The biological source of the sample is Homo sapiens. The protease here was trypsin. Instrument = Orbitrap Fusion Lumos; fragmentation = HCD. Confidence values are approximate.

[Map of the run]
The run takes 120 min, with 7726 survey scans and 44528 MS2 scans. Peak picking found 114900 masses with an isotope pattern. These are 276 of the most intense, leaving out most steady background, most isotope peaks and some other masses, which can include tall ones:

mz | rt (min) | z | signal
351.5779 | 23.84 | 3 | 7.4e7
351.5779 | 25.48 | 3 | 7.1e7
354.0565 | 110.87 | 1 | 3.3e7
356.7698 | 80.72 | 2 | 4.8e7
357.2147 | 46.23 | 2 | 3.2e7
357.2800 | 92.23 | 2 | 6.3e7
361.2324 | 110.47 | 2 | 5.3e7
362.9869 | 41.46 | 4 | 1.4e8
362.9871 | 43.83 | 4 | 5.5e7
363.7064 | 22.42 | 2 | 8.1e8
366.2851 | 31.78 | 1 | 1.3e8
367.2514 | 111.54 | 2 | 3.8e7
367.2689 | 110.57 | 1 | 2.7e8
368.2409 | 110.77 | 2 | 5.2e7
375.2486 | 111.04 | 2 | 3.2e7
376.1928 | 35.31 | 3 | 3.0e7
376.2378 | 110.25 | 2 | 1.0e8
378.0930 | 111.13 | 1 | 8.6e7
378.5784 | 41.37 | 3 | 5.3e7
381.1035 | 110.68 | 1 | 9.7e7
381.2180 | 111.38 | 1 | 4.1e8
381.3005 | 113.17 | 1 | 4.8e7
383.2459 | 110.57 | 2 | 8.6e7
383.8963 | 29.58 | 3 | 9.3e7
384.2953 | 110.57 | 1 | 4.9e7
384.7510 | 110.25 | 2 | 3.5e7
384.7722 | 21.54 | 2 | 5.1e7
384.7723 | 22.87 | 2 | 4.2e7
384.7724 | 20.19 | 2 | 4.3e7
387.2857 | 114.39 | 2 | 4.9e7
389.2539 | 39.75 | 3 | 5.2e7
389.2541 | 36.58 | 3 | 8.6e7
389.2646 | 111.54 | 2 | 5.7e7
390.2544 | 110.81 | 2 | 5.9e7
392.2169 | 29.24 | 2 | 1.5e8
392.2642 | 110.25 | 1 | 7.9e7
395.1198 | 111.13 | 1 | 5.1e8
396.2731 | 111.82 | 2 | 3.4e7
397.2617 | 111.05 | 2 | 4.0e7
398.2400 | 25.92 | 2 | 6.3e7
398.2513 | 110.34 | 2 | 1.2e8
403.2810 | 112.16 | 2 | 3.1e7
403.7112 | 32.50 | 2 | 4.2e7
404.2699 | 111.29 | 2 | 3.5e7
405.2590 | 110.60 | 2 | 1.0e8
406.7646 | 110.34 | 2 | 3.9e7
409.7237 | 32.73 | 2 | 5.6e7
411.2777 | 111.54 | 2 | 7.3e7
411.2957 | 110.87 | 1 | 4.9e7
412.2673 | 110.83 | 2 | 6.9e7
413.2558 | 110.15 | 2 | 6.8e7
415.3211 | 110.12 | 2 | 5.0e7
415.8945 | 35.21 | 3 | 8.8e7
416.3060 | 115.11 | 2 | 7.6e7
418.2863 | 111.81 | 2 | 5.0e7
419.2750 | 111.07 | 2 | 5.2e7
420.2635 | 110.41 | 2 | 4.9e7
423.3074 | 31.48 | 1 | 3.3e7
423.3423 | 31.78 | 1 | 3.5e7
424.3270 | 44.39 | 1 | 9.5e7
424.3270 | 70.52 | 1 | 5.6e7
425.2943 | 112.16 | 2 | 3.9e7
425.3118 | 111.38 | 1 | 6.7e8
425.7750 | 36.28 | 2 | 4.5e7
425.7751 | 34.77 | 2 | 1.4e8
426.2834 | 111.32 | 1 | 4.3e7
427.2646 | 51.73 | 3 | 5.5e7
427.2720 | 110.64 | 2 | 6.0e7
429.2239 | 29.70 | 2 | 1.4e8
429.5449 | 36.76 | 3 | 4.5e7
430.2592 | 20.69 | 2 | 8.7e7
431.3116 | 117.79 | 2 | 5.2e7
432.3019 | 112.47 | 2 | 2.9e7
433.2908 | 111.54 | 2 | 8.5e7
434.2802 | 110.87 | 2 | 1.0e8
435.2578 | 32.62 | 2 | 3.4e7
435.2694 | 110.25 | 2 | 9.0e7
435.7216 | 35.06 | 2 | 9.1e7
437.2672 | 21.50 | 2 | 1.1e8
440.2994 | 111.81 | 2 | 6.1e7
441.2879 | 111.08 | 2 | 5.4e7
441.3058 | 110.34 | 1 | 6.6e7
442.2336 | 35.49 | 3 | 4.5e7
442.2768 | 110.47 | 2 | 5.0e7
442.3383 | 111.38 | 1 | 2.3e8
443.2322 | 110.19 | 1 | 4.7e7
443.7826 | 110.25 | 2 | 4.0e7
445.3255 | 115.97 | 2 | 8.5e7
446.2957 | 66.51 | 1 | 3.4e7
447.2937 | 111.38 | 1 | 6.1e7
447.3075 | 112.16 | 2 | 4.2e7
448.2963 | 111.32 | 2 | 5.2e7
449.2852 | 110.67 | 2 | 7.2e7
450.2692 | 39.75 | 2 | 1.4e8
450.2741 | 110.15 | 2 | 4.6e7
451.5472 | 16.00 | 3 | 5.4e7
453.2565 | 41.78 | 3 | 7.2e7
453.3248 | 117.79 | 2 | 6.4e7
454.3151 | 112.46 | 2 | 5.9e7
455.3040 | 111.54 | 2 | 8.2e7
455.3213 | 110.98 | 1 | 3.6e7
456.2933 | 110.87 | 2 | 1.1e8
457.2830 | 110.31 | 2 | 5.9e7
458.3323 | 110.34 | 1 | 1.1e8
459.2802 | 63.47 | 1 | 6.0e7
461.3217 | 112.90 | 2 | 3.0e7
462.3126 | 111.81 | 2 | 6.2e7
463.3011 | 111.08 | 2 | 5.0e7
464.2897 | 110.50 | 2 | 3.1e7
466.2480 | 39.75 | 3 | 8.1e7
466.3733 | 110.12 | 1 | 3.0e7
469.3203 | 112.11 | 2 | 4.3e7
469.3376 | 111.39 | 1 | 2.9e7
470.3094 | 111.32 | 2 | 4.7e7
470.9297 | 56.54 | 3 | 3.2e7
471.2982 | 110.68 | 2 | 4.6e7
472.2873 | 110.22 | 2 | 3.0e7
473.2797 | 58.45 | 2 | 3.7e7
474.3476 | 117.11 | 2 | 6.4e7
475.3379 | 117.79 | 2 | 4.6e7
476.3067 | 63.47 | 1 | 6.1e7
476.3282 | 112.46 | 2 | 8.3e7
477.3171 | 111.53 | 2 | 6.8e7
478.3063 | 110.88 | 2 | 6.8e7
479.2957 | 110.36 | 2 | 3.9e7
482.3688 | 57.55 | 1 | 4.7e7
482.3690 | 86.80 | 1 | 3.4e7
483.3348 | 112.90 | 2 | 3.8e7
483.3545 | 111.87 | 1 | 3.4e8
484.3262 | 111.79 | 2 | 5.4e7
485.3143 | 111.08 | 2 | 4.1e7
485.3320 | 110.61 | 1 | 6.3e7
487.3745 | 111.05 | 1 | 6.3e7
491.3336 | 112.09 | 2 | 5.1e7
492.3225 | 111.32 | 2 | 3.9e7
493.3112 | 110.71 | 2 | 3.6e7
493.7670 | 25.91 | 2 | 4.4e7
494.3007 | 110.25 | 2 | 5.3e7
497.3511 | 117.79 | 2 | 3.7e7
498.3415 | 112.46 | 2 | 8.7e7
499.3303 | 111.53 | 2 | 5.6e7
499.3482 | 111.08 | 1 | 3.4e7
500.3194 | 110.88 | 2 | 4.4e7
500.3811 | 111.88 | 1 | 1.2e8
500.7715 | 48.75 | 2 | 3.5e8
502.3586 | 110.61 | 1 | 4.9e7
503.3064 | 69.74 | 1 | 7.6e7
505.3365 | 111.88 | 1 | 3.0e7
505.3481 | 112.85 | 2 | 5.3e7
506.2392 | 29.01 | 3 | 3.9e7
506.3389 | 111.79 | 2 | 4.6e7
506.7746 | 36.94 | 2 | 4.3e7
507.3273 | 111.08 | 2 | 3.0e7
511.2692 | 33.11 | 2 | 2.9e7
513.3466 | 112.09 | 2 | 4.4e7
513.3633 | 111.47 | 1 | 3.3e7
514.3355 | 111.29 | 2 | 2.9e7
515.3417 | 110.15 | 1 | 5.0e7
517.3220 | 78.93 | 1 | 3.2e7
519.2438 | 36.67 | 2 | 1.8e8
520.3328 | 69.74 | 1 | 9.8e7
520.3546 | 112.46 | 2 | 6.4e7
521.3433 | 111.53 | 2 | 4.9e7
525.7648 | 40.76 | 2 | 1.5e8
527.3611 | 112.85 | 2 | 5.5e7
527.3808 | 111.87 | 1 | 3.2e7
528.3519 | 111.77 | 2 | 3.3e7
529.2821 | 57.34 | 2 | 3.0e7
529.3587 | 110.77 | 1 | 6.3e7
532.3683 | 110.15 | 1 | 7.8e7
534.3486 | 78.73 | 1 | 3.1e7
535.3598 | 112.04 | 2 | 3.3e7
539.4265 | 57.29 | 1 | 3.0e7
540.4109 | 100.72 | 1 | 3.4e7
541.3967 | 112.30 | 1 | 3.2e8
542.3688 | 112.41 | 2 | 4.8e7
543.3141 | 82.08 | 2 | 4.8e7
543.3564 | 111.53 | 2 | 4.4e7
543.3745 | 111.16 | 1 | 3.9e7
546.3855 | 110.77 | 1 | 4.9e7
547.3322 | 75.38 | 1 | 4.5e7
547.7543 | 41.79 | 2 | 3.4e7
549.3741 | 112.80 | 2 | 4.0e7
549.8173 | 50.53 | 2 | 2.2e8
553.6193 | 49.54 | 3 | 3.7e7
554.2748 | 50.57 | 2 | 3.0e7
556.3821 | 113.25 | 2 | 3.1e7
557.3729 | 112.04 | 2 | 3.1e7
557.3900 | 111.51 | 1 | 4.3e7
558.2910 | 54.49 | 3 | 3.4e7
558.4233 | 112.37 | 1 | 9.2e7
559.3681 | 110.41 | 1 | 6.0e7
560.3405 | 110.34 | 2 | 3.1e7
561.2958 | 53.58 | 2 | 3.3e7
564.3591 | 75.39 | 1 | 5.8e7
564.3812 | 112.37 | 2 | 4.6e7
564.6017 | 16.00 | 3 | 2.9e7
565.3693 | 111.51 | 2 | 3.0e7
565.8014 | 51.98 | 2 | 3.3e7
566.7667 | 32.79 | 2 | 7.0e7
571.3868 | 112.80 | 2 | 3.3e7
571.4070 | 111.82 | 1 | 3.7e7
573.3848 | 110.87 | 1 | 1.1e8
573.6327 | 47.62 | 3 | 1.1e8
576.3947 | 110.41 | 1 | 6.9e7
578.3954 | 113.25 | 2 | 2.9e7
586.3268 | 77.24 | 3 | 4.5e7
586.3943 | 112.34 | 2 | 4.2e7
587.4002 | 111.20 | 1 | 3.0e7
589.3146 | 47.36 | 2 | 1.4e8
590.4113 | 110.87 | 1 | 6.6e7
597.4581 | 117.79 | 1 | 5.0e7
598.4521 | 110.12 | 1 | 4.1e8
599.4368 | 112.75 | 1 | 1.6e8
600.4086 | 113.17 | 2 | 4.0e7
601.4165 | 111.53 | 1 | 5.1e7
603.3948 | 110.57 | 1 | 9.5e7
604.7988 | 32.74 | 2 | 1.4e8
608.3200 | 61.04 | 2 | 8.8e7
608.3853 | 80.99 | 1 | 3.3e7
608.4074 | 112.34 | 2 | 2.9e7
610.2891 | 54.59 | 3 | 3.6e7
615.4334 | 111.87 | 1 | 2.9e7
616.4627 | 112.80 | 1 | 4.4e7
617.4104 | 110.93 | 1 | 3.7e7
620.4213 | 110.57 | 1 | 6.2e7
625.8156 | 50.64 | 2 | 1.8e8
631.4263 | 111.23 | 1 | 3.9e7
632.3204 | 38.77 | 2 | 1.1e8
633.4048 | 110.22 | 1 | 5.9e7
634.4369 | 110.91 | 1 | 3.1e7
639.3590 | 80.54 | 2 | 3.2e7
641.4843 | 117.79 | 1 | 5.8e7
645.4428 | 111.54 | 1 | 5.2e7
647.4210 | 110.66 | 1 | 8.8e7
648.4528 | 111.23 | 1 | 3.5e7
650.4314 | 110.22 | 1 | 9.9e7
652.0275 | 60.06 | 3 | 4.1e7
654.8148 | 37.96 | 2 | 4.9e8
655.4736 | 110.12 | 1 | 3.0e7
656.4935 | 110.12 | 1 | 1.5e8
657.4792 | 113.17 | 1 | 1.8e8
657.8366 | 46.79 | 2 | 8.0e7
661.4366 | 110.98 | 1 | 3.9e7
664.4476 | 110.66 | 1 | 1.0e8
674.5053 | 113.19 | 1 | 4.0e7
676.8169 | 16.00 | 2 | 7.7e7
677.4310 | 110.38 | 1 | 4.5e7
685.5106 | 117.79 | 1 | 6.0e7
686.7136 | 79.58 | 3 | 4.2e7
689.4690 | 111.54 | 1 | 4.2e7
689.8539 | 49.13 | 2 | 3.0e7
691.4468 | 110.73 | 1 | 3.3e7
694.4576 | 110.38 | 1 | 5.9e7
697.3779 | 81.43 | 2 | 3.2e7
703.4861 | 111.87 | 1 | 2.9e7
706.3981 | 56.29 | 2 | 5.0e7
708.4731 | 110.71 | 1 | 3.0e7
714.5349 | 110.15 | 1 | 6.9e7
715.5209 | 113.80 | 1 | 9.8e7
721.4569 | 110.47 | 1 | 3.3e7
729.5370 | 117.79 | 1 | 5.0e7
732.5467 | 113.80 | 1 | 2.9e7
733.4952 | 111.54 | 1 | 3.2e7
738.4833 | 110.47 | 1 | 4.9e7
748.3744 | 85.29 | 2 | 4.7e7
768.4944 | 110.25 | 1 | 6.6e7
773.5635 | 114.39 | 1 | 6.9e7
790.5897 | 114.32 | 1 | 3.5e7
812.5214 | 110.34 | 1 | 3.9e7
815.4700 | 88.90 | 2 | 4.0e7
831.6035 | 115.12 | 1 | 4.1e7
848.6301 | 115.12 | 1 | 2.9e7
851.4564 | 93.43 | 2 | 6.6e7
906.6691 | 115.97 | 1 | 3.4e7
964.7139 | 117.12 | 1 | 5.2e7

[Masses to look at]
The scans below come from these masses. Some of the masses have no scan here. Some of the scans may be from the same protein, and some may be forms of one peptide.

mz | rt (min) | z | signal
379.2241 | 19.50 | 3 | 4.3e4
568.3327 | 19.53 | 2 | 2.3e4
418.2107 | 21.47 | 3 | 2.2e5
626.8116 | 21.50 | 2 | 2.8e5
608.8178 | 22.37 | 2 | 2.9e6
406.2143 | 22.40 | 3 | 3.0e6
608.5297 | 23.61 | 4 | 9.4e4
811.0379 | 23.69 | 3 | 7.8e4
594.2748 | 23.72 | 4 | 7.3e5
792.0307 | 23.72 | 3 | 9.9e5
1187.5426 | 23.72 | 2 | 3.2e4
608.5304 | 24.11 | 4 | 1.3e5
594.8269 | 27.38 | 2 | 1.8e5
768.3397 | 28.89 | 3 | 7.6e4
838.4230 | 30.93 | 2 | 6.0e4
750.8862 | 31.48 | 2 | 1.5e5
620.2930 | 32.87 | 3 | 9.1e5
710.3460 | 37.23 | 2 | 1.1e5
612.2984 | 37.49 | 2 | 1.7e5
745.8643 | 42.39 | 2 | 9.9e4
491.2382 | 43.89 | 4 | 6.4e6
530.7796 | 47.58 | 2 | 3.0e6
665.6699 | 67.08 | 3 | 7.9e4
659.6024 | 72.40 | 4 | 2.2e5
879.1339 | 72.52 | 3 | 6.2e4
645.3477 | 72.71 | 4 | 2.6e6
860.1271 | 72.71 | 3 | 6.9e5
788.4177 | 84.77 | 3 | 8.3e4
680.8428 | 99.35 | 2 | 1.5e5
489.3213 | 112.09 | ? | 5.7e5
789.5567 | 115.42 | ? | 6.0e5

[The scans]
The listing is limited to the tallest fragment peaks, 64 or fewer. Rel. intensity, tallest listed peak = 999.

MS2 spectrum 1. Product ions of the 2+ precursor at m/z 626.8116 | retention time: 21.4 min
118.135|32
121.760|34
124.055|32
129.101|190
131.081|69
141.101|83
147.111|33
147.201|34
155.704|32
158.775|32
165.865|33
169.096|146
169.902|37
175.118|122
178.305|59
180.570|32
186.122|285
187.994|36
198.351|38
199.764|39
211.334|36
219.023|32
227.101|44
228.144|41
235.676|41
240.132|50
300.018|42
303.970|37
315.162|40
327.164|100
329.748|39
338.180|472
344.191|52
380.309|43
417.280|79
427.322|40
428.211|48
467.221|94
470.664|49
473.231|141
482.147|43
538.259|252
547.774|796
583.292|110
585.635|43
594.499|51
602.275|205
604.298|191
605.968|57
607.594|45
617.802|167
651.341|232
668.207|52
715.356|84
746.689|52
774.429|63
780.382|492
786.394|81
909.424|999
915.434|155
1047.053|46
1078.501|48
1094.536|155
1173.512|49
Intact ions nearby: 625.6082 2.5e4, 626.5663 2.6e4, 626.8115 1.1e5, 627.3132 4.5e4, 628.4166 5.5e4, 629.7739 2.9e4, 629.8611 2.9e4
Peak annotations:
- 175.118: y1
- 338.180: y2
- 467.221: y3
- 538.259: y4
- 651.341: y5
- 780.382: y6
- 909.424: y7
- 1094.536: y8
- 547.774: y8^2+
- 583.292: y9^2+
- 344.191: b3
- 473.231: b4
- 602.275: b5
- 715.356: b6
- 786.394: b7
- 915.434: b8
- 1078.501: b9
- 327.164: b3-NH3
- 131.081: a2
- 617.802: prec-H2O^2+
- 315.162: int. K(cam)E
Peptide: SAK(cam)EEIAEYR
Match confidence: 90%
Alternative assignments: none in contention
From: Neurofilament medium polypeptide (NEFM, P07197)

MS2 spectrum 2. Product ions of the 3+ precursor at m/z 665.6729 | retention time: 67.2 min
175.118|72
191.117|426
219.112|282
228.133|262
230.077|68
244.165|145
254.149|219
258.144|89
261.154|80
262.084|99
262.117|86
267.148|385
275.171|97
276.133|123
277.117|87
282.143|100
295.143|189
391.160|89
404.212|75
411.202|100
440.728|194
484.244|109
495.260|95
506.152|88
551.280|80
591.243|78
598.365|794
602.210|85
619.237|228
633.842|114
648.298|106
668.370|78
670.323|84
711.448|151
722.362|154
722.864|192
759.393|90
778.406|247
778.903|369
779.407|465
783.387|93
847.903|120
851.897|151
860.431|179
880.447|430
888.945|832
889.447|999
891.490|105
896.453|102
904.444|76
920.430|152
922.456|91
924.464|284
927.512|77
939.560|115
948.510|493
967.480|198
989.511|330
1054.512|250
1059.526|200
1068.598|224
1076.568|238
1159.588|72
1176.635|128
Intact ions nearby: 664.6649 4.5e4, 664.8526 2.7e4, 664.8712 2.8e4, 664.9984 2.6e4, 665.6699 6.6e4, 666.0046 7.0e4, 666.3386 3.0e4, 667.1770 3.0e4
Peak annotations:
- 261.154: y2
- 759.393: y6
- 922.456: y7
- 1059.526: y8
- 722.362: y11^2+
- 778.903: y12^2+
- 860.431: y13^2+
- 888.945: y14^2+
- 924.464: y15^2+
- 219.112: b2
- 276.133: b3
- 904.444: y7-H2O
- 191.117: a2
- 722.864: y11^2+ iso1
- 779.407: y12^2+ iso1
- 889.447: y14^2+ iso1
Peptide: FAGYIEK(fo)VHYLEQQNK
Match confidence: 90%
Alternative assignments: none in contention
From: Neurofilament medium polypeptide (NEFM, P07197)

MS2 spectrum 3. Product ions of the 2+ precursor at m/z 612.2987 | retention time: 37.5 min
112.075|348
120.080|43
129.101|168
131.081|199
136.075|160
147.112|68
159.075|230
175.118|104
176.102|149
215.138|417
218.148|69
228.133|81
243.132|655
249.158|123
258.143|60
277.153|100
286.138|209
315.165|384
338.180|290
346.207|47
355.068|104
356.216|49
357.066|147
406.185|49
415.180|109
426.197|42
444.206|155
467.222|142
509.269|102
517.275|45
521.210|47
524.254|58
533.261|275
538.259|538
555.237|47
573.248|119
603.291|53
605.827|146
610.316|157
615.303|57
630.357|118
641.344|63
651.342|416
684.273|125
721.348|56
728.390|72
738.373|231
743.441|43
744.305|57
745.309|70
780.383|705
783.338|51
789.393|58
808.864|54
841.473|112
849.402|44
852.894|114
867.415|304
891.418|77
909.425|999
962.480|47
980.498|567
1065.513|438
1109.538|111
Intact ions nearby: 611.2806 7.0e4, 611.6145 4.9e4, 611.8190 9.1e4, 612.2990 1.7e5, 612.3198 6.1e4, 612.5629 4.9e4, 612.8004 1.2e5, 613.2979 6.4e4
Against scan 1, the neutral mass is about 29.03 Da lighter. The peaks in common include scan 1's y1, y2, y3, y4, y5, y6 and y7. Shifted by that mass, divided by the ion's charge: scan 1's b3 to 315.165, b4 to 444.206, b5 to 573.248, y8 to 1065.513, y8^2+ to 533.261.
Peak annotations:
- 175.118: y1
- 338.180: y2
- 467.222: y3
- 538.259: y4
- 651.342: y5
- 780.383: y6
- 909.425: y7
- 1065.513: y8
- 533.261: y8^2+
- 159.075: b2
- 315.165: b3
- 444.206: b4
- 573.248: b5
- 891.418: y7-H2O
- 524.254: y8-H2O^2+
- 426.197: b4-H2O
- 555.237: b5-H2O
- 131.081: a2
- 603.291: prec-H2O^2+
- 215.138: int. EI-CO
- 228.133: int. AK(fo)
- 243.132: int. EI
- 258.143: int. K(fo)E-CO
- 286.138: int. K(fo)E
- 415.180: int. K(fo)EE
- 136.075: immonium Y
Peptide: SAK(fo)EEIAEYR
Match confidence: 90%
Alternative assignments: none in contention
From: Neurofilament medium polypeptide (NEFM, P07197)

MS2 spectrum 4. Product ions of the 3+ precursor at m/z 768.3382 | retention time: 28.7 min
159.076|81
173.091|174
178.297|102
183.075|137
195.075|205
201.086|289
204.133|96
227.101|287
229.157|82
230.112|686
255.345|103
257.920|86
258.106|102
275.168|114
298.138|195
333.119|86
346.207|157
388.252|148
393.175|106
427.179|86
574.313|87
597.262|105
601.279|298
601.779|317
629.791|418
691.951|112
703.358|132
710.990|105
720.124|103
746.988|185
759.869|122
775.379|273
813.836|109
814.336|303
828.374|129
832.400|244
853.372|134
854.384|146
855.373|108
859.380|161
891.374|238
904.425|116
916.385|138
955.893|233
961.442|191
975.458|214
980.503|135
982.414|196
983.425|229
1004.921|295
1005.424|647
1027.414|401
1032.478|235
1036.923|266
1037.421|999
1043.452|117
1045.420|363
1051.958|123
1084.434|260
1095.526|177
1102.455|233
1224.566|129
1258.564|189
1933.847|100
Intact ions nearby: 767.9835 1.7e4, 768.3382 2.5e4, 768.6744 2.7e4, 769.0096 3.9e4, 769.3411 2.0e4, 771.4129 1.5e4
Peak annotations: no ion series assigned
Peptide: unknown

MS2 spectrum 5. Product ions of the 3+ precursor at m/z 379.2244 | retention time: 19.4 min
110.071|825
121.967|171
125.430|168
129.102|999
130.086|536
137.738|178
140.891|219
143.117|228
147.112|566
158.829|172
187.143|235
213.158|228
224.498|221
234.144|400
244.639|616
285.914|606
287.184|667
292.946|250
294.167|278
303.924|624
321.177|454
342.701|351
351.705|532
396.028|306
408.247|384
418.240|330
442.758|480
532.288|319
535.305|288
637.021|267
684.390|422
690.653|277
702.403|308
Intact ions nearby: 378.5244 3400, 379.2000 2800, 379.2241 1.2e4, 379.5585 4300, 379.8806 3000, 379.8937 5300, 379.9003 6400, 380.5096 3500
Peak annotations:
- 147.112: y1
- 234.144: y2
- 321.177: y3
- 535.305: y5
- 294.167: b2
- 244.639: b4^2+
- 702.403: b6
- 351.705: b6^2+
- 408.247: b7^2+
- 129.102: y1-H2O
- 130.086: y1-NH3
- 684.390: b6-H2O
- 342.701: b6-H2O^2+
- 442.758: b8-H2O^2+
- 110.071: immonium H
Peptide: HRPPITISSK
Match confidence: 99%
Alternative assignments: none in contention
From: Neurofilament medium polypeptide (NEFM, P07197)

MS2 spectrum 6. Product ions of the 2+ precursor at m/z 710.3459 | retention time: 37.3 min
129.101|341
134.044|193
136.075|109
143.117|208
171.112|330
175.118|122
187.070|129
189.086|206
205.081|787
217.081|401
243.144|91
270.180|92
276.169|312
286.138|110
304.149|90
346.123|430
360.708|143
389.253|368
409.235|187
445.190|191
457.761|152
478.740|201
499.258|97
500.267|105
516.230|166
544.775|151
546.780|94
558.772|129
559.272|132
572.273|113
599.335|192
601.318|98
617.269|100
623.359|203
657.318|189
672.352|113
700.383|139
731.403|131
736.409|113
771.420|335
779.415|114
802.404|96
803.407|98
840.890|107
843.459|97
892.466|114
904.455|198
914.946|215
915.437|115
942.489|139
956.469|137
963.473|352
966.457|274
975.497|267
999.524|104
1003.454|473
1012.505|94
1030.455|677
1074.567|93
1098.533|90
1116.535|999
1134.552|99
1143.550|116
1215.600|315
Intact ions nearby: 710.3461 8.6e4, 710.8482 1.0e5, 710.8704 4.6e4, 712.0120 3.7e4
Peak annotations:
- 134.044: y1
- 205.081: y2
- 304.149: y3
- 803.407: y7
- 904.455: y8
- 975.497: y9
- 1074.567: y10
- 217.081: b2
- 346.123: b3
- 445.190: b4
- 516.230: b5
- 617.269: b6
- 1003.454: b9
- 1116.535: b10
- 558.772: b10^2+
- 1215.600: b11
- 187.070: y2-H2O
- 286.138: y3-H2O
- 1098.533: b10-H2O
- 189.086: a2
- 143.117: int. VA-CO
- 171.112: int. VA
- 500.267: int. KEEL
- 559.272: b10^2+ iso1
Peptide: SEEVATKEELVAD
Match confidence: 99%
Alternative assignments: none in contention
From: Neurofilament medium polypeptide (NEFM, P07197)

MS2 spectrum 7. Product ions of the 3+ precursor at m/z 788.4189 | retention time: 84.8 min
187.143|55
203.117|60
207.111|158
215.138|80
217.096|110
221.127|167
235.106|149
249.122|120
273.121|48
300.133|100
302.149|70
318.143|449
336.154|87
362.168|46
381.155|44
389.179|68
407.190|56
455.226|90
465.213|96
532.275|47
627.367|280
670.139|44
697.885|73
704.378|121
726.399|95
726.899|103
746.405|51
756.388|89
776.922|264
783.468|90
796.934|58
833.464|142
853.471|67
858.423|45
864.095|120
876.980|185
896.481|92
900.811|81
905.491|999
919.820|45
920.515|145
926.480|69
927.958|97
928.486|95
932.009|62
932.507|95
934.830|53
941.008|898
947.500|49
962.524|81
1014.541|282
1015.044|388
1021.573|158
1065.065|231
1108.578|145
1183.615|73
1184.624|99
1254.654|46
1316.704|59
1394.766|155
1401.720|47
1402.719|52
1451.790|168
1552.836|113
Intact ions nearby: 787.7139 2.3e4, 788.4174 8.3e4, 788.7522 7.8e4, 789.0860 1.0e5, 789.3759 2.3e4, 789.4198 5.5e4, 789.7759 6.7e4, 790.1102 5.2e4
Peak annotations:
- 627.367: y6
- 783.468: y7
- 1021.573: y9
- 1184.624: y10
- 1394.766: y12
- 697.885: y12^2+
- 1451.790: y13
- 726.399: y13^2+
- 1552.836: y14
- 776.922: y14^2+
- 833.464: y15^2+
- 876.980: y16^2+
- 905.491: y17^2+
- 941.008: y18^2+
- 1014.541: y19^2+
- 1065.065: y20^2+
- 1108.578: y21^2+
- 235.106: b2
- 336.154: b3
- 896.481: y17-H2O^2+
- 932.009: y18-H2O^2+
- 217.096: b2-H2O
- 318.143: b3-H2O
- 465.213: b4-H2O
- 207.111: a2
- 187.143: int. IT-CO
- 215.138: int. IT
- 221.127: int. TF-CO
- 249.122: int. TF
- 407.190: int. STFA
- 726.899: y13^2+ iso1
- 932.507: y18-H2O^2+ iso1
- 1015.044: y19^2+ iso1
Peptide: FSTFAGSITGPLYTHRPPITIS
Match confidence: 99%
Alternative assignments: none in contention
From: Neurofilament medium polypeptide (NEFM, P07197)

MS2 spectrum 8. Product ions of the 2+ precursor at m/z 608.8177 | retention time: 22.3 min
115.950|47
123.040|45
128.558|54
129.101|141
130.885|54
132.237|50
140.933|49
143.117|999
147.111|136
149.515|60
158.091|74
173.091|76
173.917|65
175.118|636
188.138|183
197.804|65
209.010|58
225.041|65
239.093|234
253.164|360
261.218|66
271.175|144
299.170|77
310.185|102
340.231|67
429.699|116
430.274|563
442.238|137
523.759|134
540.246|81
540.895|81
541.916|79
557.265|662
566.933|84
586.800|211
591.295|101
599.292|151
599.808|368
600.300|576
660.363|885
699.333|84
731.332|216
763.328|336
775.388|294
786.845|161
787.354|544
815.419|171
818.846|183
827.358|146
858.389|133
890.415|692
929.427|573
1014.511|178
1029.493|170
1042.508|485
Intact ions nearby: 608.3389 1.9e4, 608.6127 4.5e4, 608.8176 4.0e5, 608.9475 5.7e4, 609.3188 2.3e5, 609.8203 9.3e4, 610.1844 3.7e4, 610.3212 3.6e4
Peak annotations:
- 175.118: y1
- 430.274: y4
- 660.363: y6
- 775.388: y7
- 890.415: y8
- 523.759: y9^2+
- 442.238: b3
- 557.265: b4
- 787.354: b6
- 858.389: b7
- 429.699: b7^2+
- 929.427: b8
- 1042.508: b9
- 158.091: y1-NH3
- 271.175: y2-NH3
- 1029.493: y9-NH3
- 310.185: b2-NH3
- 143.117: a1
- 1014.511: a9
- 599.808: prec-H2O^2+
- 600.300: prec-NH3^2+
Peptide: (cam)-LRDDTEAAIR
Match confidence: 85%
Alternative assignments: none in contention
From: Neurofilament medium polypeptide (NEFM, P07197)

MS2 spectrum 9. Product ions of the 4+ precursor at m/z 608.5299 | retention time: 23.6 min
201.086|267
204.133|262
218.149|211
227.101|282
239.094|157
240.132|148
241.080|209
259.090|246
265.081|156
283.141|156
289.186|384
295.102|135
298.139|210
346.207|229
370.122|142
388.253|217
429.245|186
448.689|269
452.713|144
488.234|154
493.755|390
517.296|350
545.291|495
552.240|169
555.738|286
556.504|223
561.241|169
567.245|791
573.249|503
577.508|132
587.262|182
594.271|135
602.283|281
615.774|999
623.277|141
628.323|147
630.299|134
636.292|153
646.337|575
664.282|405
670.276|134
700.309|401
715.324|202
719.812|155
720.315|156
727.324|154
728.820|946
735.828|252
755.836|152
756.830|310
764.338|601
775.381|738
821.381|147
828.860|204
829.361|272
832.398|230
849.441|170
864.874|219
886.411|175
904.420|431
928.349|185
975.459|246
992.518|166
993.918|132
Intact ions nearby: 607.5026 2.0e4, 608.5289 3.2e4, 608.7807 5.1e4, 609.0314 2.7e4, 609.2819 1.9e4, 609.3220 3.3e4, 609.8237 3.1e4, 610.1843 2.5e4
Peak annotations:
- 218.149: y2
- 289.186: y3
- 388.253: y4
- 517.296: y5
- 646.337: y6
- 775.381: y7
- 904.420: y8
- 452.713: y8^2+
- 975.459: y9
- 488.234: y9^2+
- 715.324: b6
- 615.774: b10^2+
- 728.820: b12^2+
- 764.338: b13^2+
- 828.860: b14^2+
- 628.323: y6-H2O
- 886.411: y8-H2O
- 240.132: b2-H2O
- 719.812: b12-H2O^2+
- 720.315: b12-NH3^2+
- 201.086: int. EA
- 227.101: int. EP
- 241.080: int. EE-H2O
- 259.090: int. EE
- 298.139: int. PEA
- 573.249: int. EE(cam)KE
- 829.361: b14^2+ iso1
Peptide: KEAAEE(cam)KEEEPEAEEEEVAAK
Match confidence: 15%
Alternative assignments: KEAAE(cam)EKEEEPEAEEEEVAAK - 15%; K(cam)EAAEEKEEEPEAEEEEVAAK - 15%; KE(cam)AAEEKEEEPEAEEEEVAAK - 10%
Same sequence; the site is what is uncertain.
From: Neurofilament medium polypeptide (NEFM, P07197), if the peptide is right

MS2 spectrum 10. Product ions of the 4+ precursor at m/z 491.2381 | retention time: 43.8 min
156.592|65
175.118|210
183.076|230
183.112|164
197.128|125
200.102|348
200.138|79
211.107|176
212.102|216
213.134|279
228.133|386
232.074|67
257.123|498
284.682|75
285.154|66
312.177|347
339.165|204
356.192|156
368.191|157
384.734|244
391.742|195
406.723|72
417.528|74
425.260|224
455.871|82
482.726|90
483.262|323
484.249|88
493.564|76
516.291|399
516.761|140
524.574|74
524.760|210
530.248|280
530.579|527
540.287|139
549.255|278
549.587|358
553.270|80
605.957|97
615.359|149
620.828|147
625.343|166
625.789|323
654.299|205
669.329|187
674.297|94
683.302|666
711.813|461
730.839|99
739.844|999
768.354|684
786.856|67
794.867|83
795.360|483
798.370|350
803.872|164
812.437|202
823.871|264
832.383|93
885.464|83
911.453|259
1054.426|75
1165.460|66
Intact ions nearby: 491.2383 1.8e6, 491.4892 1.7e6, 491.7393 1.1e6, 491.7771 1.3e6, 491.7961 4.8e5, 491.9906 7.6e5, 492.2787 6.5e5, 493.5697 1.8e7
Peak annotations:
- 175.118: y1
- 312.177: y2
- 156.592: y2^2+
- 425.260: y3
- 213.134: y3^2+
- 540.287: y4
- 669.329: y5
- 798.370: y6
- 911.453: y7
- 524.760: y8^2+
- 625.789: y10^2+
- 417.528: y10^3+
- 683.302: y11^2+
- 455.871: y11^3+
- 739.844: y12^2+
- 493.564: y12^3+
- 803.872: y13^2+
- 257.123: b2
- 356.192: b3
- 484.249: b4
- 674.297: y11-H2O^2+
- 730.839: y12-H2O^2+
- 794.867: y13-H2O^2+
- 795.360: y13-NH3^2+
- 339.165: b3-NH3
- 200.138: int. QV-CO
- 228.133: int. QV
Peptide: (cam)-AQVQLDSDHLEEDIHR
Match confidence: 50%
Alternative assignments: none in contention
From: Neurofilament medium polypeptide (NEFM, P07197), if the peptide is right

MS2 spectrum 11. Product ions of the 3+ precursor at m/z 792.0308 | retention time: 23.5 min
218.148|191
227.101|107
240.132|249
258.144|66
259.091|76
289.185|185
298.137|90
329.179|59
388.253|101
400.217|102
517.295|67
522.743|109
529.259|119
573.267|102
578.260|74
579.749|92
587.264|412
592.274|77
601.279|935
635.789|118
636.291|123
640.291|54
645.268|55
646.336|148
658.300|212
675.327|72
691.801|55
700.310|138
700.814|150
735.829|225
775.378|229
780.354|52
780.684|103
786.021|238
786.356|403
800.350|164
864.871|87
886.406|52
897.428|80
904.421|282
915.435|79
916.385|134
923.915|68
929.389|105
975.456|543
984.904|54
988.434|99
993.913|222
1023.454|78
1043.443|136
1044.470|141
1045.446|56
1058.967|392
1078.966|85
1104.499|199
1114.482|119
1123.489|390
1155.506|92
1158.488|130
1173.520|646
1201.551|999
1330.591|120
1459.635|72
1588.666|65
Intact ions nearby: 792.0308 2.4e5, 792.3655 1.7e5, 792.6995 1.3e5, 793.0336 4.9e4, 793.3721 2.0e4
Peak annotations:
- 218.148: y2
- 289.185: y3
- 388.253: y4
- 517.295: y5
- 646.336: y6
- 775.378: y7
- 904.421: y8
- 975.456: y9
- 1104.499: y10
- 1201.551: y11
- 601.279: y11^2+
- 1330.591: y12
- 1459.635: y13
- 1588.666: y14
- 1023.454: y18^2+
- 1058.967: y19^2+
- 1123.489: y20^2+
- 258.144: b2
- 329.179: b3
- 400.217: b4
- 529.259: b5
- 658.300: b6
- 915.435: b8
- 1044.470: b9
- 522.743: b9^2+
- 1173.520: b10
- 587.264: b10^2+
- 635.789: b11^2+
- 700.310: b12^2+
- 735.829: b13^2+
- 800.350: b14^2+
- 864.871: b15^2+
- 929.389: b16^2+
- 993.913: b17^2+
- 1043.443: b18^2+
- 1078.966: b19^2+
- 1114.482: b20^2+
- 886.406: y8-H2O
- 592.274: y11-H2O^2+
- 240.132: b2-H2O
- 640.291: b6-H2O
- 897.428: b8-H2O
- 1155.506: b10-H2O
- 578.260: b10-H2O^2+
- 691.801: b12-NH3^2+
- 984.904: b17-H2O^2+
- 786.021: prec-H2O^3+
- 786.356: prec-NH3^3+
- 227.101: int. EP
- 259.091: int. EE
- 298.137: int. PEA
- 636.291: b11^2+ iso1
- 700.814: b12^2+ iso1
Peptide: KEAAEEKEEEPEAEEEEVAAK
Match confidence: 99%
Alternative assignments: none in contention
From: Neurofilament medium polypeptide (NEFM, P07197)

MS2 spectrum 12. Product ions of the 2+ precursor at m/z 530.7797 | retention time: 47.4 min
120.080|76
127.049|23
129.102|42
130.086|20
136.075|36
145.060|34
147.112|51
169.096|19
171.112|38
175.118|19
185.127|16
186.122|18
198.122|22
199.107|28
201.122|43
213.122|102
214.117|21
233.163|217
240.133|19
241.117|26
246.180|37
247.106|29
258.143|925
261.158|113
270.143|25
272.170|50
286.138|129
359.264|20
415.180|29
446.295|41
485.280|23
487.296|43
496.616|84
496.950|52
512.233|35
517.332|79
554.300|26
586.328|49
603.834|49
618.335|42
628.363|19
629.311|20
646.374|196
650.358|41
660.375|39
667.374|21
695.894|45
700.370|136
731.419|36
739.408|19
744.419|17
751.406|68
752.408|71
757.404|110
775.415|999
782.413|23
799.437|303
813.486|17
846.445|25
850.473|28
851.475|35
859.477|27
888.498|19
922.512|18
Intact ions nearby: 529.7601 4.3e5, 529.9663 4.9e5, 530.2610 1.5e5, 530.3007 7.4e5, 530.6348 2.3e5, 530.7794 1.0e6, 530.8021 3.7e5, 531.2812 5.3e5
Peak annotations:
- 147.112: y1
- 246.180: y2
- 359.264: y3
- 446.295: y4
- 517.332: y5
- 646.374: y6
- 775.415: y7
- 888.498: y8
- 286.138: b2
- 415.180: b3
- 129.102: y1-H2O
- 130.086: y1-NH3
- 628.363: y6-H2O
- 757.404: y7-H2O
- 145.060: a1
- 258.143: a2
- 201.122: int. SL
Peptide: (cam)-DIEEASLVK
Match confidence: 70%
Alternative assignments: D(cam)IEEASLVK - 20%
Same sequence; the site is what is uncertain.
From: Neurofilament medium polypeptide (NEFM, P07197)

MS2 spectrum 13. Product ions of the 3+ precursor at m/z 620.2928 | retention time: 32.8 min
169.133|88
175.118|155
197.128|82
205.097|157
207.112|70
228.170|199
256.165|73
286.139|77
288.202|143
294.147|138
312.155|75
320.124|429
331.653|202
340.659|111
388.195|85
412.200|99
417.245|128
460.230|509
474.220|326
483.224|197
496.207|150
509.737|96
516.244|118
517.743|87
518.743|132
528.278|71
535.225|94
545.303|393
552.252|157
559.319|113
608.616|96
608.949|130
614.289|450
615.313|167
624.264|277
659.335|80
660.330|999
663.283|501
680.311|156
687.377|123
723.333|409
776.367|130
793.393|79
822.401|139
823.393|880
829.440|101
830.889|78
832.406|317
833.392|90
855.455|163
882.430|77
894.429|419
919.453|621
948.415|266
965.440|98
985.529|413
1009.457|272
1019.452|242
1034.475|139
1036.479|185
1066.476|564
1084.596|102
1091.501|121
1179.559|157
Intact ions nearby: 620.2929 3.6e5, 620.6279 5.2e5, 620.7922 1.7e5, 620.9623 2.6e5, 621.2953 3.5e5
Peak annotations:
- 175.118: y1
- 288.202: y2
- 417.245: y3
- 545.303: y4
- 660.330: y5
- 823.393: y6
- 412.200: y6^2+
- 894.429: y7
- 1009.457: y8
- 1066.476: y9
- 1179.559: y10
- 552.252: b5
- 680.311: b6
- 340.659: b6^2+
- 793.393: b7
- 965.440: b9
- 483.224: b9^2+
- 1036.479: b10
- 518.743: b10^2+
- 528.278: y4-NH3
- 535.225: b5-NH3
- 663.283: b6-NH3
- 331.653: b6-H2O^2+
- 776.367: b7-NH3
- 388.195: b7-H2O^2+
- 832.406: b8-H2O
- 833.392: b8-NH3
- 948.415: b9-NH3
- 474.220: b9-H2O^2+
- 1019.452: b10-NH3
- 509.737: b10-H2O^2+
- 614.289: prec-H2O^3+
- 286.139: int. LGD
Peptide: QASH(cam)AQLGDAYDQEIR
Match confidence: 65%
Alternative assignments: none in contention
From: Neurofilament medium polypeptide (NEFM, P07197), if the peptide is right

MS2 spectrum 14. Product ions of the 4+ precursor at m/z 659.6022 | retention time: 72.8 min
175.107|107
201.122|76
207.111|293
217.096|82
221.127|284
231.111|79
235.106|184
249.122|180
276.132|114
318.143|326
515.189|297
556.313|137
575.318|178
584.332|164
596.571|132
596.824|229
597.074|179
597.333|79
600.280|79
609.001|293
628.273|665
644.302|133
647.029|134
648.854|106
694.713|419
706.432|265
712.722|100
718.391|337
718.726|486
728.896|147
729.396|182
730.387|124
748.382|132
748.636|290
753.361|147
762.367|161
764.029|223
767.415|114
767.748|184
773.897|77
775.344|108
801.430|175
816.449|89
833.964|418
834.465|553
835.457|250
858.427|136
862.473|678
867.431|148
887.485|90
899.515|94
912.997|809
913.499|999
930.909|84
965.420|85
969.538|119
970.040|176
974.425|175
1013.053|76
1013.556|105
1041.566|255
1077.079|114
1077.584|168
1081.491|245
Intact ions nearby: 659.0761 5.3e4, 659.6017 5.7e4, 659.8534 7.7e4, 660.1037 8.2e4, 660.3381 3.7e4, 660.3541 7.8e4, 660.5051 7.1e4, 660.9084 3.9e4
Peak annotations: no ion series assigned
Peptide: unidentified

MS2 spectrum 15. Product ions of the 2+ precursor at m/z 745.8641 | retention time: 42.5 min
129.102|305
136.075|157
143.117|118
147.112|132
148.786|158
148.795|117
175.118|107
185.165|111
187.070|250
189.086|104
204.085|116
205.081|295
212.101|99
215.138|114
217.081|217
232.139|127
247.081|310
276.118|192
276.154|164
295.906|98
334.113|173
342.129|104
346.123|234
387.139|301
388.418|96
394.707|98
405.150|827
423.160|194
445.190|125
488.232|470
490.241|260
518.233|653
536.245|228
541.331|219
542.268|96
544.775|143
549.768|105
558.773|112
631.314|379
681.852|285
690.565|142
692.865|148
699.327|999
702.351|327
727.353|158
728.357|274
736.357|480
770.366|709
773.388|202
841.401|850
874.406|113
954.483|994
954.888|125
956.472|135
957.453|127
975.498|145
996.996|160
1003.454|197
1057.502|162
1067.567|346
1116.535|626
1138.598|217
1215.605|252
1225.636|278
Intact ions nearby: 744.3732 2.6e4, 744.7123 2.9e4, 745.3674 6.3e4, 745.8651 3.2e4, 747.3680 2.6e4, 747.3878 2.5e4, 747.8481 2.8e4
Relative to scan 6, this peptide measures about 71.04 Da heavier. The peaks in common include scan 6's b2, b3, b4, b9, b10, b10^2+ and b11. Shifted by that mass: scan 6's y1 to 205.081 (y2 here), y2 to 276.118 (y3 here), y8 to 975.498 (y9 here).
Peak annotations:
- 205.081: y2
- 276.118: y3
- 975.498: y9
- 702.351: y13^2+
- 217.081: b2
- 346.123: b3
- 445.190: b4
- 874.406: b8
- 1003.454: b9
- 1116.535: b10
- 558.773: b10^2+
- 1215.605: b11
- 187.070: y2-H2O
- 727.353: b7-H2O
- 549.768: b10-H2O^2+
- 189.086: a2
- 488.232: int. TKEE
Peptide: SEEVATKEELVADA
Match confidence: 99%
Alternative assignments: none in contention
From: Neurofilament medium polypeptide (NEFM, P07197)

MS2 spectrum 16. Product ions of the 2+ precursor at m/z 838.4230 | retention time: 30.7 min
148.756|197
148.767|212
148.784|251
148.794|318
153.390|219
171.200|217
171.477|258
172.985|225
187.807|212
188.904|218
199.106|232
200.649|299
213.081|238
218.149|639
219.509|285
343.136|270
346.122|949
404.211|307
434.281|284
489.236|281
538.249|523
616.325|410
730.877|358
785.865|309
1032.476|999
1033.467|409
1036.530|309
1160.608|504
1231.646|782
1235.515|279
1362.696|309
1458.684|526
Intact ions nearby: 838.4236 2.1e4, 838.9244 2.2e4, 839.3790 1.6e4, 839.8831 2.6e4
Peak annotations:
- 218.149: y2
- 404.211: y4
- 1160.608: y10
- 1231.646: y11
- 616.325: y11^2+
- 346.122: b3
- 1458.684: b13
Peptide: SEEVATK(cam)EELVADAK
Match confidence: 15%
Alternative assignments: SEEVATKE(cam)ELVADAK - 10%; SEEVATKEE(cam)LVADAK - 10%
Same sequence; the site is what is uncertain.
From: Neurofilament medium polypeptide (NEFM, P07197), if the peptide is right

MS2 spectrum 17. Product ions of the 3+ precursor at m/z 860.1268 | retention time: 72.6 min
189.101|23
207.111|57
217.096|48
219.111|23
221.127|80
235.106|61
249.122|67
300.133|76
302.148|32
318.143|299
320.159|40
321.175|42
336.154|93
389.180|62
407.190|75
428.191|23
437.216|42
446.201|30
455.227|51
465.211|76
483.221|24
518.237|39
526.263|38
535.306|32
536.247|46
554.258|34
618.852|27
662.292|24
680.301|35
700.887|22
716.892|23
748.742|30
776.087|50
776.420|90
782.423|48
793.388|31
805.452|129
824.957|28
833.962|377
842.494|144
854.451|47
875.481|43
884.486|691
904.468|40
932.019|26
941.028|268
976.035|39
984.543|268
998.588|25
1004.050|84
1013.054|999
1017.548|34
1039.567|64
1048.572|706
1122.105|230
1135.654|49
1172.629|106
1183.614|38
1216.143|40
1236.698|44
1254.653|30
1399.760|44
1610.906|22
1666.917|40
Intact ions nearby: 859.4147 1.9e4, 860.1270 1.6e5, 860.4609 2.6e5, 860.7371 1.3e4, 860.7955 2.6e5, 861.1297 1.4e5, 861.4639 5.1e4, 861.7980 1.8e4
Relative to scan 7, this peptide measures about 215.12 Da heavier. Shared peaks include that scan's b2 and b3. Moved by the same mass, divided by the ion's charge: scan 7's y6 to 842.494 (y8 here), y7 to 998.588 (y9 here), y9 to 1236.698 (y11 here), y10 to 1399.760 (y12 here), y12^2+ to 805.452 (y14^2+ here).
Peak annotations:
- 321.175: y3
- 535.306: y5
- 842.494: y8
- 998.588: y9
- 1135.654: y10
- 1236.698: y11
- 618.852: y11^2+
- 1399.760: y12
- 805.452: y14^2+
- 1666.917: y15
- 833.962: y15^2+
- 884.486: y16^2+
- 941.028: y17^2+
- 984.543: y18^2+
- 1013.054: y19^2+
- 1048.572: y20^2+
- 1122.105: y21^2+
- 1172.629: y22^2+
- 1216.143: y23^2+
- 235.106: b2
- 336.154: b3
- 483.221: b4
- 554.258: b5
- 824.957: y15-H2O^2+
- 875.481: y16-H2O^2+
- 932.019: y17-H2O^2+
- 976.035: y18-NH3^2+
- 1004.050: y19-H2O^2+
- 1039.567: y20-H2O^2+
- 217.096: b2-H2O
- 318.143: b3-H2O
- 465.211: b4-H2O
- 536.247: b5-H2O
- 680.301: b7-H2O
- 793.388: b8-H2O
- 207.111: a2
- 455.227: a4
- 526.263: a5
- 854.451: prec-NH3^3+
- 219.111: int. FA
- 221.127: int. TF-CO
- 249.122: int. TF
- 302.148: int. TFA-H2O
- 320.159: int. TFA
- 407.190: int. STFA
Peptide: FSTFAGSITGPLYTHRPPITISSK
Match confidence: 99%
Alternative assignments: none in contention
From: Neurofilament medium polypeptide (NEFM, P07197)

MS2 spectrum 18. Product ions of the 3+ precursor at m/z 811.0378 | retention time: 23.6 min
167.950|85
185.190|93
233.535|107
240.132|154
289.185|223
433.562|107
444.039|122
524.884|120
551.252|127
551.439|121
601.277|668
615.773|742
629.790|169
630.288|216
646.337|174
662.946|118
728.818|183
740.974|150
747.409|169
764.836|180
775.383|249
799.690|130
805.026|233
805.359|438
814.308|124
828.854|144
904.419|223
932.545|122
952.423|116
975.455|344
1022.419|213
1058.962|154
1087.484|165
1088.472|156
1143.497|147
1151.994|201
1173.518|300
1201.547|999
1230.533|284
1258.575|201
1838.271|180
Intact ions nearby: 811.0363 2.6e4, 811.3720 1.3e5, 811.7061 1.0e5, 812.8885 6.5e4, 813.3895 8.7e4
Peak annotations:
- 289.185: y3
- 646.337: y6
- 775.383: y7
- 904.419: y8
- 975.455: y9
- 1201.547: y11
- 601.277: y11^2+
- 1087.484: y19^2+
- 1151.994: y20^2+
- 551.252: b9^2+
- 1230.533: b10
- 615.773: b10^2+
- 728.818: b12^2+
- 828.854: b14^2+
- 1022.419: b17^2+
- 240.132: b2-H2O
- 805.026: prec-H2O^3+
- 805.359: prec-NH3^3+
Peptide: KEAAEEK(cam)EEEPEAEEEEVAAK
Match confidence: 10%
Alternative assignments: (cam)-KEAAEEKEEEPEAEEEEVAAK - 10%; KEAAE(cam)EKEEEPEAEEEEVAAK - 10%; KEAAEE(cam)KEEEPEAEEEEVAAK - 10%
Same sequence; the site is what is uncertain.
From: Neurofilament medium polypeptide (NEFM, P07197), if the peptide is right

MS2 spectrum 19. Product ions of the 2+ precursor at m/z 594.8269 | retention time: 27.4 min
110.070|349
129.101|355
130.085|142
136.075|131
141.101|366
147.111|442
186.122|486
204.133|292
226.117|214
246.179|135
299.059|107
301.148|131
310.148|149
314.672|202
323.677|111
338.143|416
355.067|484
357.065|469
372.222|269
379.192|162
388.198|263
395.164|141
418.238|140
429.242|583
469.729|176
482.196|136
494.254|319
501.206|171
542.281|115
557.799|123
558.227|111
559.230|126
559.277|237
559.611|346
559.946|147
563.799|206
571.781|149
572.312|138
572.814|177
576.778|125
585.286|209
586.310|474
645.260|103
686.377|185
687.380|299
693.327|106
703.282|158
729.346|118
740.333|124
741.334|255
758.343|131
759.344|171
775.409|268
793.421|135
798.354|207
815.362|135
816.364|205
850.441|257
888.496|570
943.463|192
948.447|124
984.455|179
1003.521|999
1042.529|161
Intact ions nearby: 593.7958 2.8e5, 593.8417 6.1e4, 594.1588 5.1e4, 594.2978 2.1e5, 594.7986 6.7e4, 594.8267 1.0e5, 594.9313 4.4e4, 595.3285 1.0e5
Peak annotations:
- 147.111: y1
- 246.179: y2
- 775.409: y7
- 888.496: y8
- 1003.521: y9
- 301.148: b2
- 943.463: b8
- 1042.529: b9
- 129.101: y1-H2O
- 130.085: y1-NH3
- 586.310: prec-NH3^2+
Peptide: K(cam)DIEEASLVK
Match confidence: 60%
Alternative assignments: (cam)-KDIEEASLVK - 30%
Same sequence; the site is what is uncertain.
From: Neurofilament medium polypeptide (NEFM, P07197)

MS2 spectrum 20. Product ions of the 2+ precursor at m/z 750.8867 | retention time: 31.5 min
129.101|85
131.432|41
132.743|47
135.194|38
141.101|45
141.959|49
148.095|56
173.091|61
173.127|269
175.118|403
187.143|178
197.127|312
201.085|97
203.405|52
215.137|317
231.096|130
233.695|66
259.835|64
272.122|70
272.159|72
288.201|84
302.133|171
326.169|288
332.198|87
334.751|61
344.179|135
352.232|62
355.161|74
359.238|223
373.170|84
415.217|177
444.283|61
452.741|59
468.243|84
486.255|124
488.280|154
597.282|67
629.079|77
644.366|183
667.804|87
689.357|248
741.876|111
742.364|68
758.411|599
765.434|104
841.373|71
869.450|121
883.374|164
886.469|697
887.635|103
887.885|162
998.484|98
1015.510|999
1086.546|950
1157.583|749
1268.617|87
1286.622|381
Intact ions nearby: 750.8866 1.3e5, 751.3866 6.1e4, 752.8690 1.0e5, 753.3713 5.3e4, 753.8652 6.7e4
Peak annotations:
- 175.118: y1
- 288.201: y2
- 359.238: y3
- 488.280: y4
- 644.366: y5
- 758.411: y6
- 886.469: y7
- 1015.510: y8
- 1086.546: y9
- 1157.583: y10
- 1286.622: y11
- 215.137: b2
- 344.179: b3
- 415.217: b4
- 486.255: b5
- 869.450: y7-NH3
- 998.484: y8-NH3
- 1268.617: y11-H2O
- 197.127: b2-H2O
- 326.169: b3-H2O
- 468.243: b5-H2O
- 597.282: b6-H2O
- 187.143: a2
- 741.876: prec-H2O^2+
- 742.364: prec-NH3^2+
- 173.091: int. EA-CO
- 201.085: int. EA
- 231.096: int. TE
- 272.122: int. EAA
- 302.133: int. TEA
- 373.170: int. TEAA
Peptide: LTEAAEQNK(fo)EAIR
Match confidence: 90%
Alternative assignments: none in contention
From: Neurofilament medium polypeptide (NEFM, P07197)

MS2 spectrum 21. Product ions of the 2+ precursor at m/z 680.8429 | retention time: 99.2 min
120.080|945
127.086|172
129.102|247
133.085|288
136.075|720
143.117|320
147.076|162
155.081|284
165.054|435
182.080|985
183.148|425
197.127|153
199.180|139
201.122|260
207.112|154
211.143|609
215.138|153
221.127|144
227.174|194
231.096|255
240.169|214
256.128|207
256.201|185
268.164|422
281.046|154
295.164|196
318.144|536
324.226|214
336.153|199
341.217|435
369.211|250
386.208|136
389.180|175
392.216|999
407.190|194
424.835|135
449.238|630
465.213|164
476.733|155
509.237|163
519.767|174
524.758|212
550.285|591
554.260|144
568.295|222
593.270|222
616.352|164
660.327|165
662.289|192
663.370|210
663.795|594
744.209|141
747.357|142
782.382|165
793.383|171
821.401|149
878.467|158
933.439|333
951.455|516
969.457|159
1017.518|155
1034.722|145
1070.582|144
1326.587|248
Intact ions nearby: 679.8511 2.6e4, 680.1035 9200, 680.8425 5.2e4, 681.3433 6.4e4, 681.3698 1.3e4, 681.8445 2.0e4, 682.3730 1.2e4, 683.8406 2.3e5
Compared with scan 17, this peptide measures about 1217.69 Da lighter. The peaks in common include scan 17's b3 and b5. Moved by the same mass: that scan's y15 to 449.238 (y4 here).
Peak annotations:
- 182.080: y1
- 295.164: y2
- 392.216: y3
- 449.238: y4
- 550.285: y5
- 663.370: y6
- 878.467: y9
- 336.153: b3
- 554.260: b5
- 969.457: b10
- 318.144: b3-H2O
- 465.213: b4-H2O
- 593.270: b6-H2O
- 793.383: b8-H2O
- 951.455: b10-H2O
- 207.112: a2
- 127.086: int. GP-CO
- 155.081: int. GP
- 183.148: int. PL-CO
- 197.127: int. IT-H2O
- 201.122: int. SI
- 211.143: int. PL
- 215.138: int. IT
- 256.128: int. TGP
- 268.164: int. GPL
- 369.211: int. ITGP
- 407.190: int. STFA
- 120.080: immonium F
- 136.075: immonium Y
Peptide: FSTFAGSITGPLY
Match confidence: 99%
Alternative assignments: none in contention
From: Neurofilament medium polypeptide (NEFM, P07197)

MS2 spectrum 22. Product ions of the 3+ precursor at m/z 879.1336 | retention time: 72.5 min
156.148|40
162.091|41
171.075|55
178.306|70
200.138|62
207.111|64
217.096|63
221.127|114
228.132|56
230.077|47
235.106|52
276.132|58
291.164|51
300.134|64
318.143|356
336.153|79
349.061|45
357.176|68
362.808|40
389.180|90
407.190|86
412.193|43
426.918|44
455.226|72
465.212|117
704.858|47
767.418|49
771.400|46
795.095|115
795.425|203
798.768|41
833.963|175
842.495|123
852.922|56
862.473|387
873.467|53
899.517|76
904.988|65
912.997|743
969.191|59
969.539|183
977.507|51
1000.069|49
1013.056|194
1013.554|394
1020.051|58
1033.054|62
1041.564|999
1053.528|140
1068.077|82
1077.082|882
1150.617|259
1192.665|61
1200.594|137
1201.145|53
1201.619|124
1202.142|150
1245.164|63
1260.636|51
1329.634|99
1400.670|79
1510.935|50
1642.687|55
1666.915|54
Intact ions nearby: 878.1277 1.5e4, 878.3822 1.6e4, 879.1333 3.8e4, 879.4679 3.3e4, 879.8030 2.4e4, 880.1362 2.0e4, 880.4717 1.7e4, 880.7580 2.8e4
Against scan 17, this peptide measures about 57.02 Da heavier. Shared peaks include scan 17's b2, b3 and y8. Moved by the same mass, divided by the ion's charge: that scan's y10 to 1192.665, y14^2+ to 833.963, y15^2+ to 862.473, y16^2+ to 912.997, y17^2+ to 969.539.
Peak annotations:
- 842.495: y8
- 1192.665: y10
- 1666.915: y14
- 833.963: y14^2+
- 862.473: y15^2+
- 912.997: y16^2+
- 969.539: y17^2+
- 1013.056: y18^2+
- 1041.564: y19^2+
- 1077.082: y20^2+
- 1150.617: y21^2+
- 767.418: y21^3+
- 1201.145: y22^2+
- 235.106: b2
- 336.153: b3
- 1201.619: b22^2+
- 1033.054: y19-NH3^2+
- 1068.077: y20-H2O^2+
- 217.096: b2-H2O
- 318.143: b3-H2O
- 465.212: b4-H2O
- 207.111: a2
- 276.132: int. FAG
- 407.190: int. STFA
- 1013.554: y18^2+ iso1
Peptide: FSTFAGSITGPLYTH(cam)RPPITISSK
Match confidence: 65%
Alternative assignments: none in contention
From: Neurofilament medium polypeptide (NEFM, P07197), if the peptide is right

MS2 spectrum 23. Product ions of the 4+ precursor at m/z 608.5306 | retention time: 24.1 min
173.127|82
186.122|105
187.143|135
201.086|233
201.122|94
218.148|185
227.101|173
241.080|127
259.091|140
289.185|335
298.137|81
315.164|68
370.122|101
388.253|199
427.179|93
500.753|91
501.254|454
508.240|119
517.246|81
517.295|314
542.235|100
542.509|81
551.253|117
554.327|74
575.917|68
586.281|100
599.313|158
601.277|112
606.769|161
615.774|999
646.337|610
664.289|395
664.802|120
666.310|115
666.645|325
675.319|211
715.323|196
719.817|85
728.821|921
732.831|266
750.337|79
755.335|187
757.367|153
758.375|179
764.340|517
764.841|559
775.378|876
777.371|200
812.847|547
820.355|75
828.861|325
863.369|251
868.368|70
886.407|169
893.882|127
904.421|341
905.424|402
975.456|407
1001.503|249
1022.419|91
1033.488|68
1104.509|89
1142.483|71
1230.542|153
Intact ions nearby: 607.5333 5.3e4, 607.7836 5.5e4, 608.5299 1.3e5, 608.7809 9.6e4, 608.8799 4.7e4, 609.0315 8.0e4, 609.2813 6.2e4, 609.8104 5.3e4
Compared with scan 11, the neutral mass is about 57.02 Da heavier. Recurring here: that scan's y4, y5, y6, y7, y8, y9, y10 and y11^2+. Moved by the same mass, divided by the ion's charge: that scan's b2 to 315.164, b5 to 586.281, b6 to 715.323, b9^2+ to 551.253, b10 to 1230.542.
Peak annotations:
- 218.148: y2
- 289.185: y3
- 388.253: y4
- 517.295: y5
- 646.337: y6
- 775.378: y7
- 904.421: y8
- 975.456: y9
- 1104.509: y10
- 601.277: y11^2+
- 186.122: b1
- 315.164: b2
- 586.281: b5
- 715.323: b6
- 551.253: b9^2+
- 1230.542: b10
- 615.774: b10^2+
- 728.821: b12^2+
- 764.340: b13^2+
- 828.861: b14^2+
- 1022.419: b17^2+
- 201.122: y2-NH3
- 757.367: y7-H2O
- 886.407: y8-H2O
- 298.137: b2-NH3
- 606.769: b10-H2O^2+
- 719.817: b12-H2O^2+
- 755.335: b13-H2O^2+
- 201.086: int. EA
- 227.101: int. EP
- 241.080: int. EE-H2O
- 259.091: int. EE
- 427.179: int. EPEA
- 764.841: b13^2+ iso1
Peptide: (cam)-KEAAEEKEEEPEAEEEEVAAK
Match confidence: 50%
Alternative assignments: K(cam)EAAEEKEEEPEAEEEEVAAK - 35%
Same sequence; the site is what is uncertain.
From: Neurofilament medium polypeptide (NEFM, P07197)

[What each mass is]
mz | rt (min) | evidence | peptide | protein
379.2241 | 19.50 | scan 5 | HRPPITISSK | NEFM
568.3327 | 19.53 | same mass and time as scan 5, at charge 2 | HRPPITISSK | NEFM
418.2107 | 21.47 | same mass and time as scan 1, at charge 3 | SAK(cam)EEIAEYR | NEFM
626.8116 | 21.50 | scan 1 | SAK(cam)EEIAEYR | NEFM
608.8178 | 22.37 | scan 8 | (cam)-LRDDTEAAIR | NEFM
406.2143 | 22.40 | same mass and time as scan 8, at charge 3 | (cam)-LRDDTEAAIR | NEFM
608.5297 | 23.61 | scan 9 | KEAAEE(cam)KEEEPEAEEEEVAAK (only a guess) | NEFM, if the peptide is right
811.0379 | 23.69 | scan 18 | KEAAEEK(cam)EEEPEAEEEEVAAK (only a guess) | NEFM, if the peptide is right
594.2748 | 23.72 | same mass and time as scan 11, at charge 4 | KEAAEEKEEEPEAEEEEVAAK | NEFM
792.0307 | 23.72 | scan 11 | KEAAEEKEEEPEAEEEEVAAK | NEFM
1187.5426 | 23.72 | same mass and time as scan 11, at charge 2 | KEAAEEKEEEPEAEEEEVAAK | NEFM
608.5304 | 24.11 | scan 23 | (cam)-KEAAEEKEEEPEAEEEEVAAK (site uncertain) | NEFM
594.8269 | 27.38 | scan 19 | K(cam)DIEEASLVK (site uncertain) | NEFM
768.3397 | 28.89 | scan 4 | unknown | -
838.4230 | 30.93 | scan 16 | SEEVATK(cam)EELVADAK (only a guess) | NEFM, if the peptide is right
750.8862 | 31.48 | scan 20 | LTEAAEQNK(fo)EAIR | NEFM
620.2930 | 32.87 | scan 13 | QASH(cam)AQLGDAYDQEIR (uncertain) | NEFM, if the peptide is right
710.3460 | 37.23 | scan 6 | SEEVATKEELVAD | NEFM
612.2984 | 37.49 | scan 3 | SAK(fo)EEIAEYR | NEFM
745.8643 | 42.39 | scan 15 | SEEVATKEELVADA | NEFM
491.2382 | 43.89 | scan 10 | (cam)-AQVQLDSDHLEEDIHR (uncertain) | NEFM, if the peptide is right
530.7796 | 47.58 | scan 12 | (cam)-DIEEASLVK (site uncertain) | NEFM
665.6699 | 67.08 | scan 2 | FAGYIEK(fo)VHYLEQQNK | NEFM
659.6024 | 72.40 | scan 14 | unknown | -
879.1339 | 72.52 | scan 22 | FSTFAGSITGPLYTH(cam)RPPITISSK (uncertain) | NEFM, if the peptide is right
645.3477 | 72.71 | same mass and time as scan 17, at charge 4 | FSTFAGSITGPLYTHRPPITISSK | NEFM
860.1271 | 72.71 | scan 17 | FSTFAGSITGPLYTHRPPITISSK | NEFM
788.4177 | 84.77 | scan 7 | FSTFAGSITGPLYTHRPPITIS | NEFM
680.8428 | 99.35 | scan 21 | FSTFAGSITGPLY | NEFM
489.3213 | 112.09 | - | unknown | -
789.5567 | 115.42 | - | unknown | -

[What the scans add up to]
- Scans 1, 2, 3, 5, 6, 7, 8, 11, 12, 15, 17, 19, 20, 21 and 23: 13 peptides of Neurofilament medium polypeptide (NEFM, P07197). These scans cover residues 112-127, 195-204, 208-217, 299-321, 412-435, 489-509 and 592-605 of its 916 residues. Scans 9, 10, 13, 16, 18 and 22 may belong here too.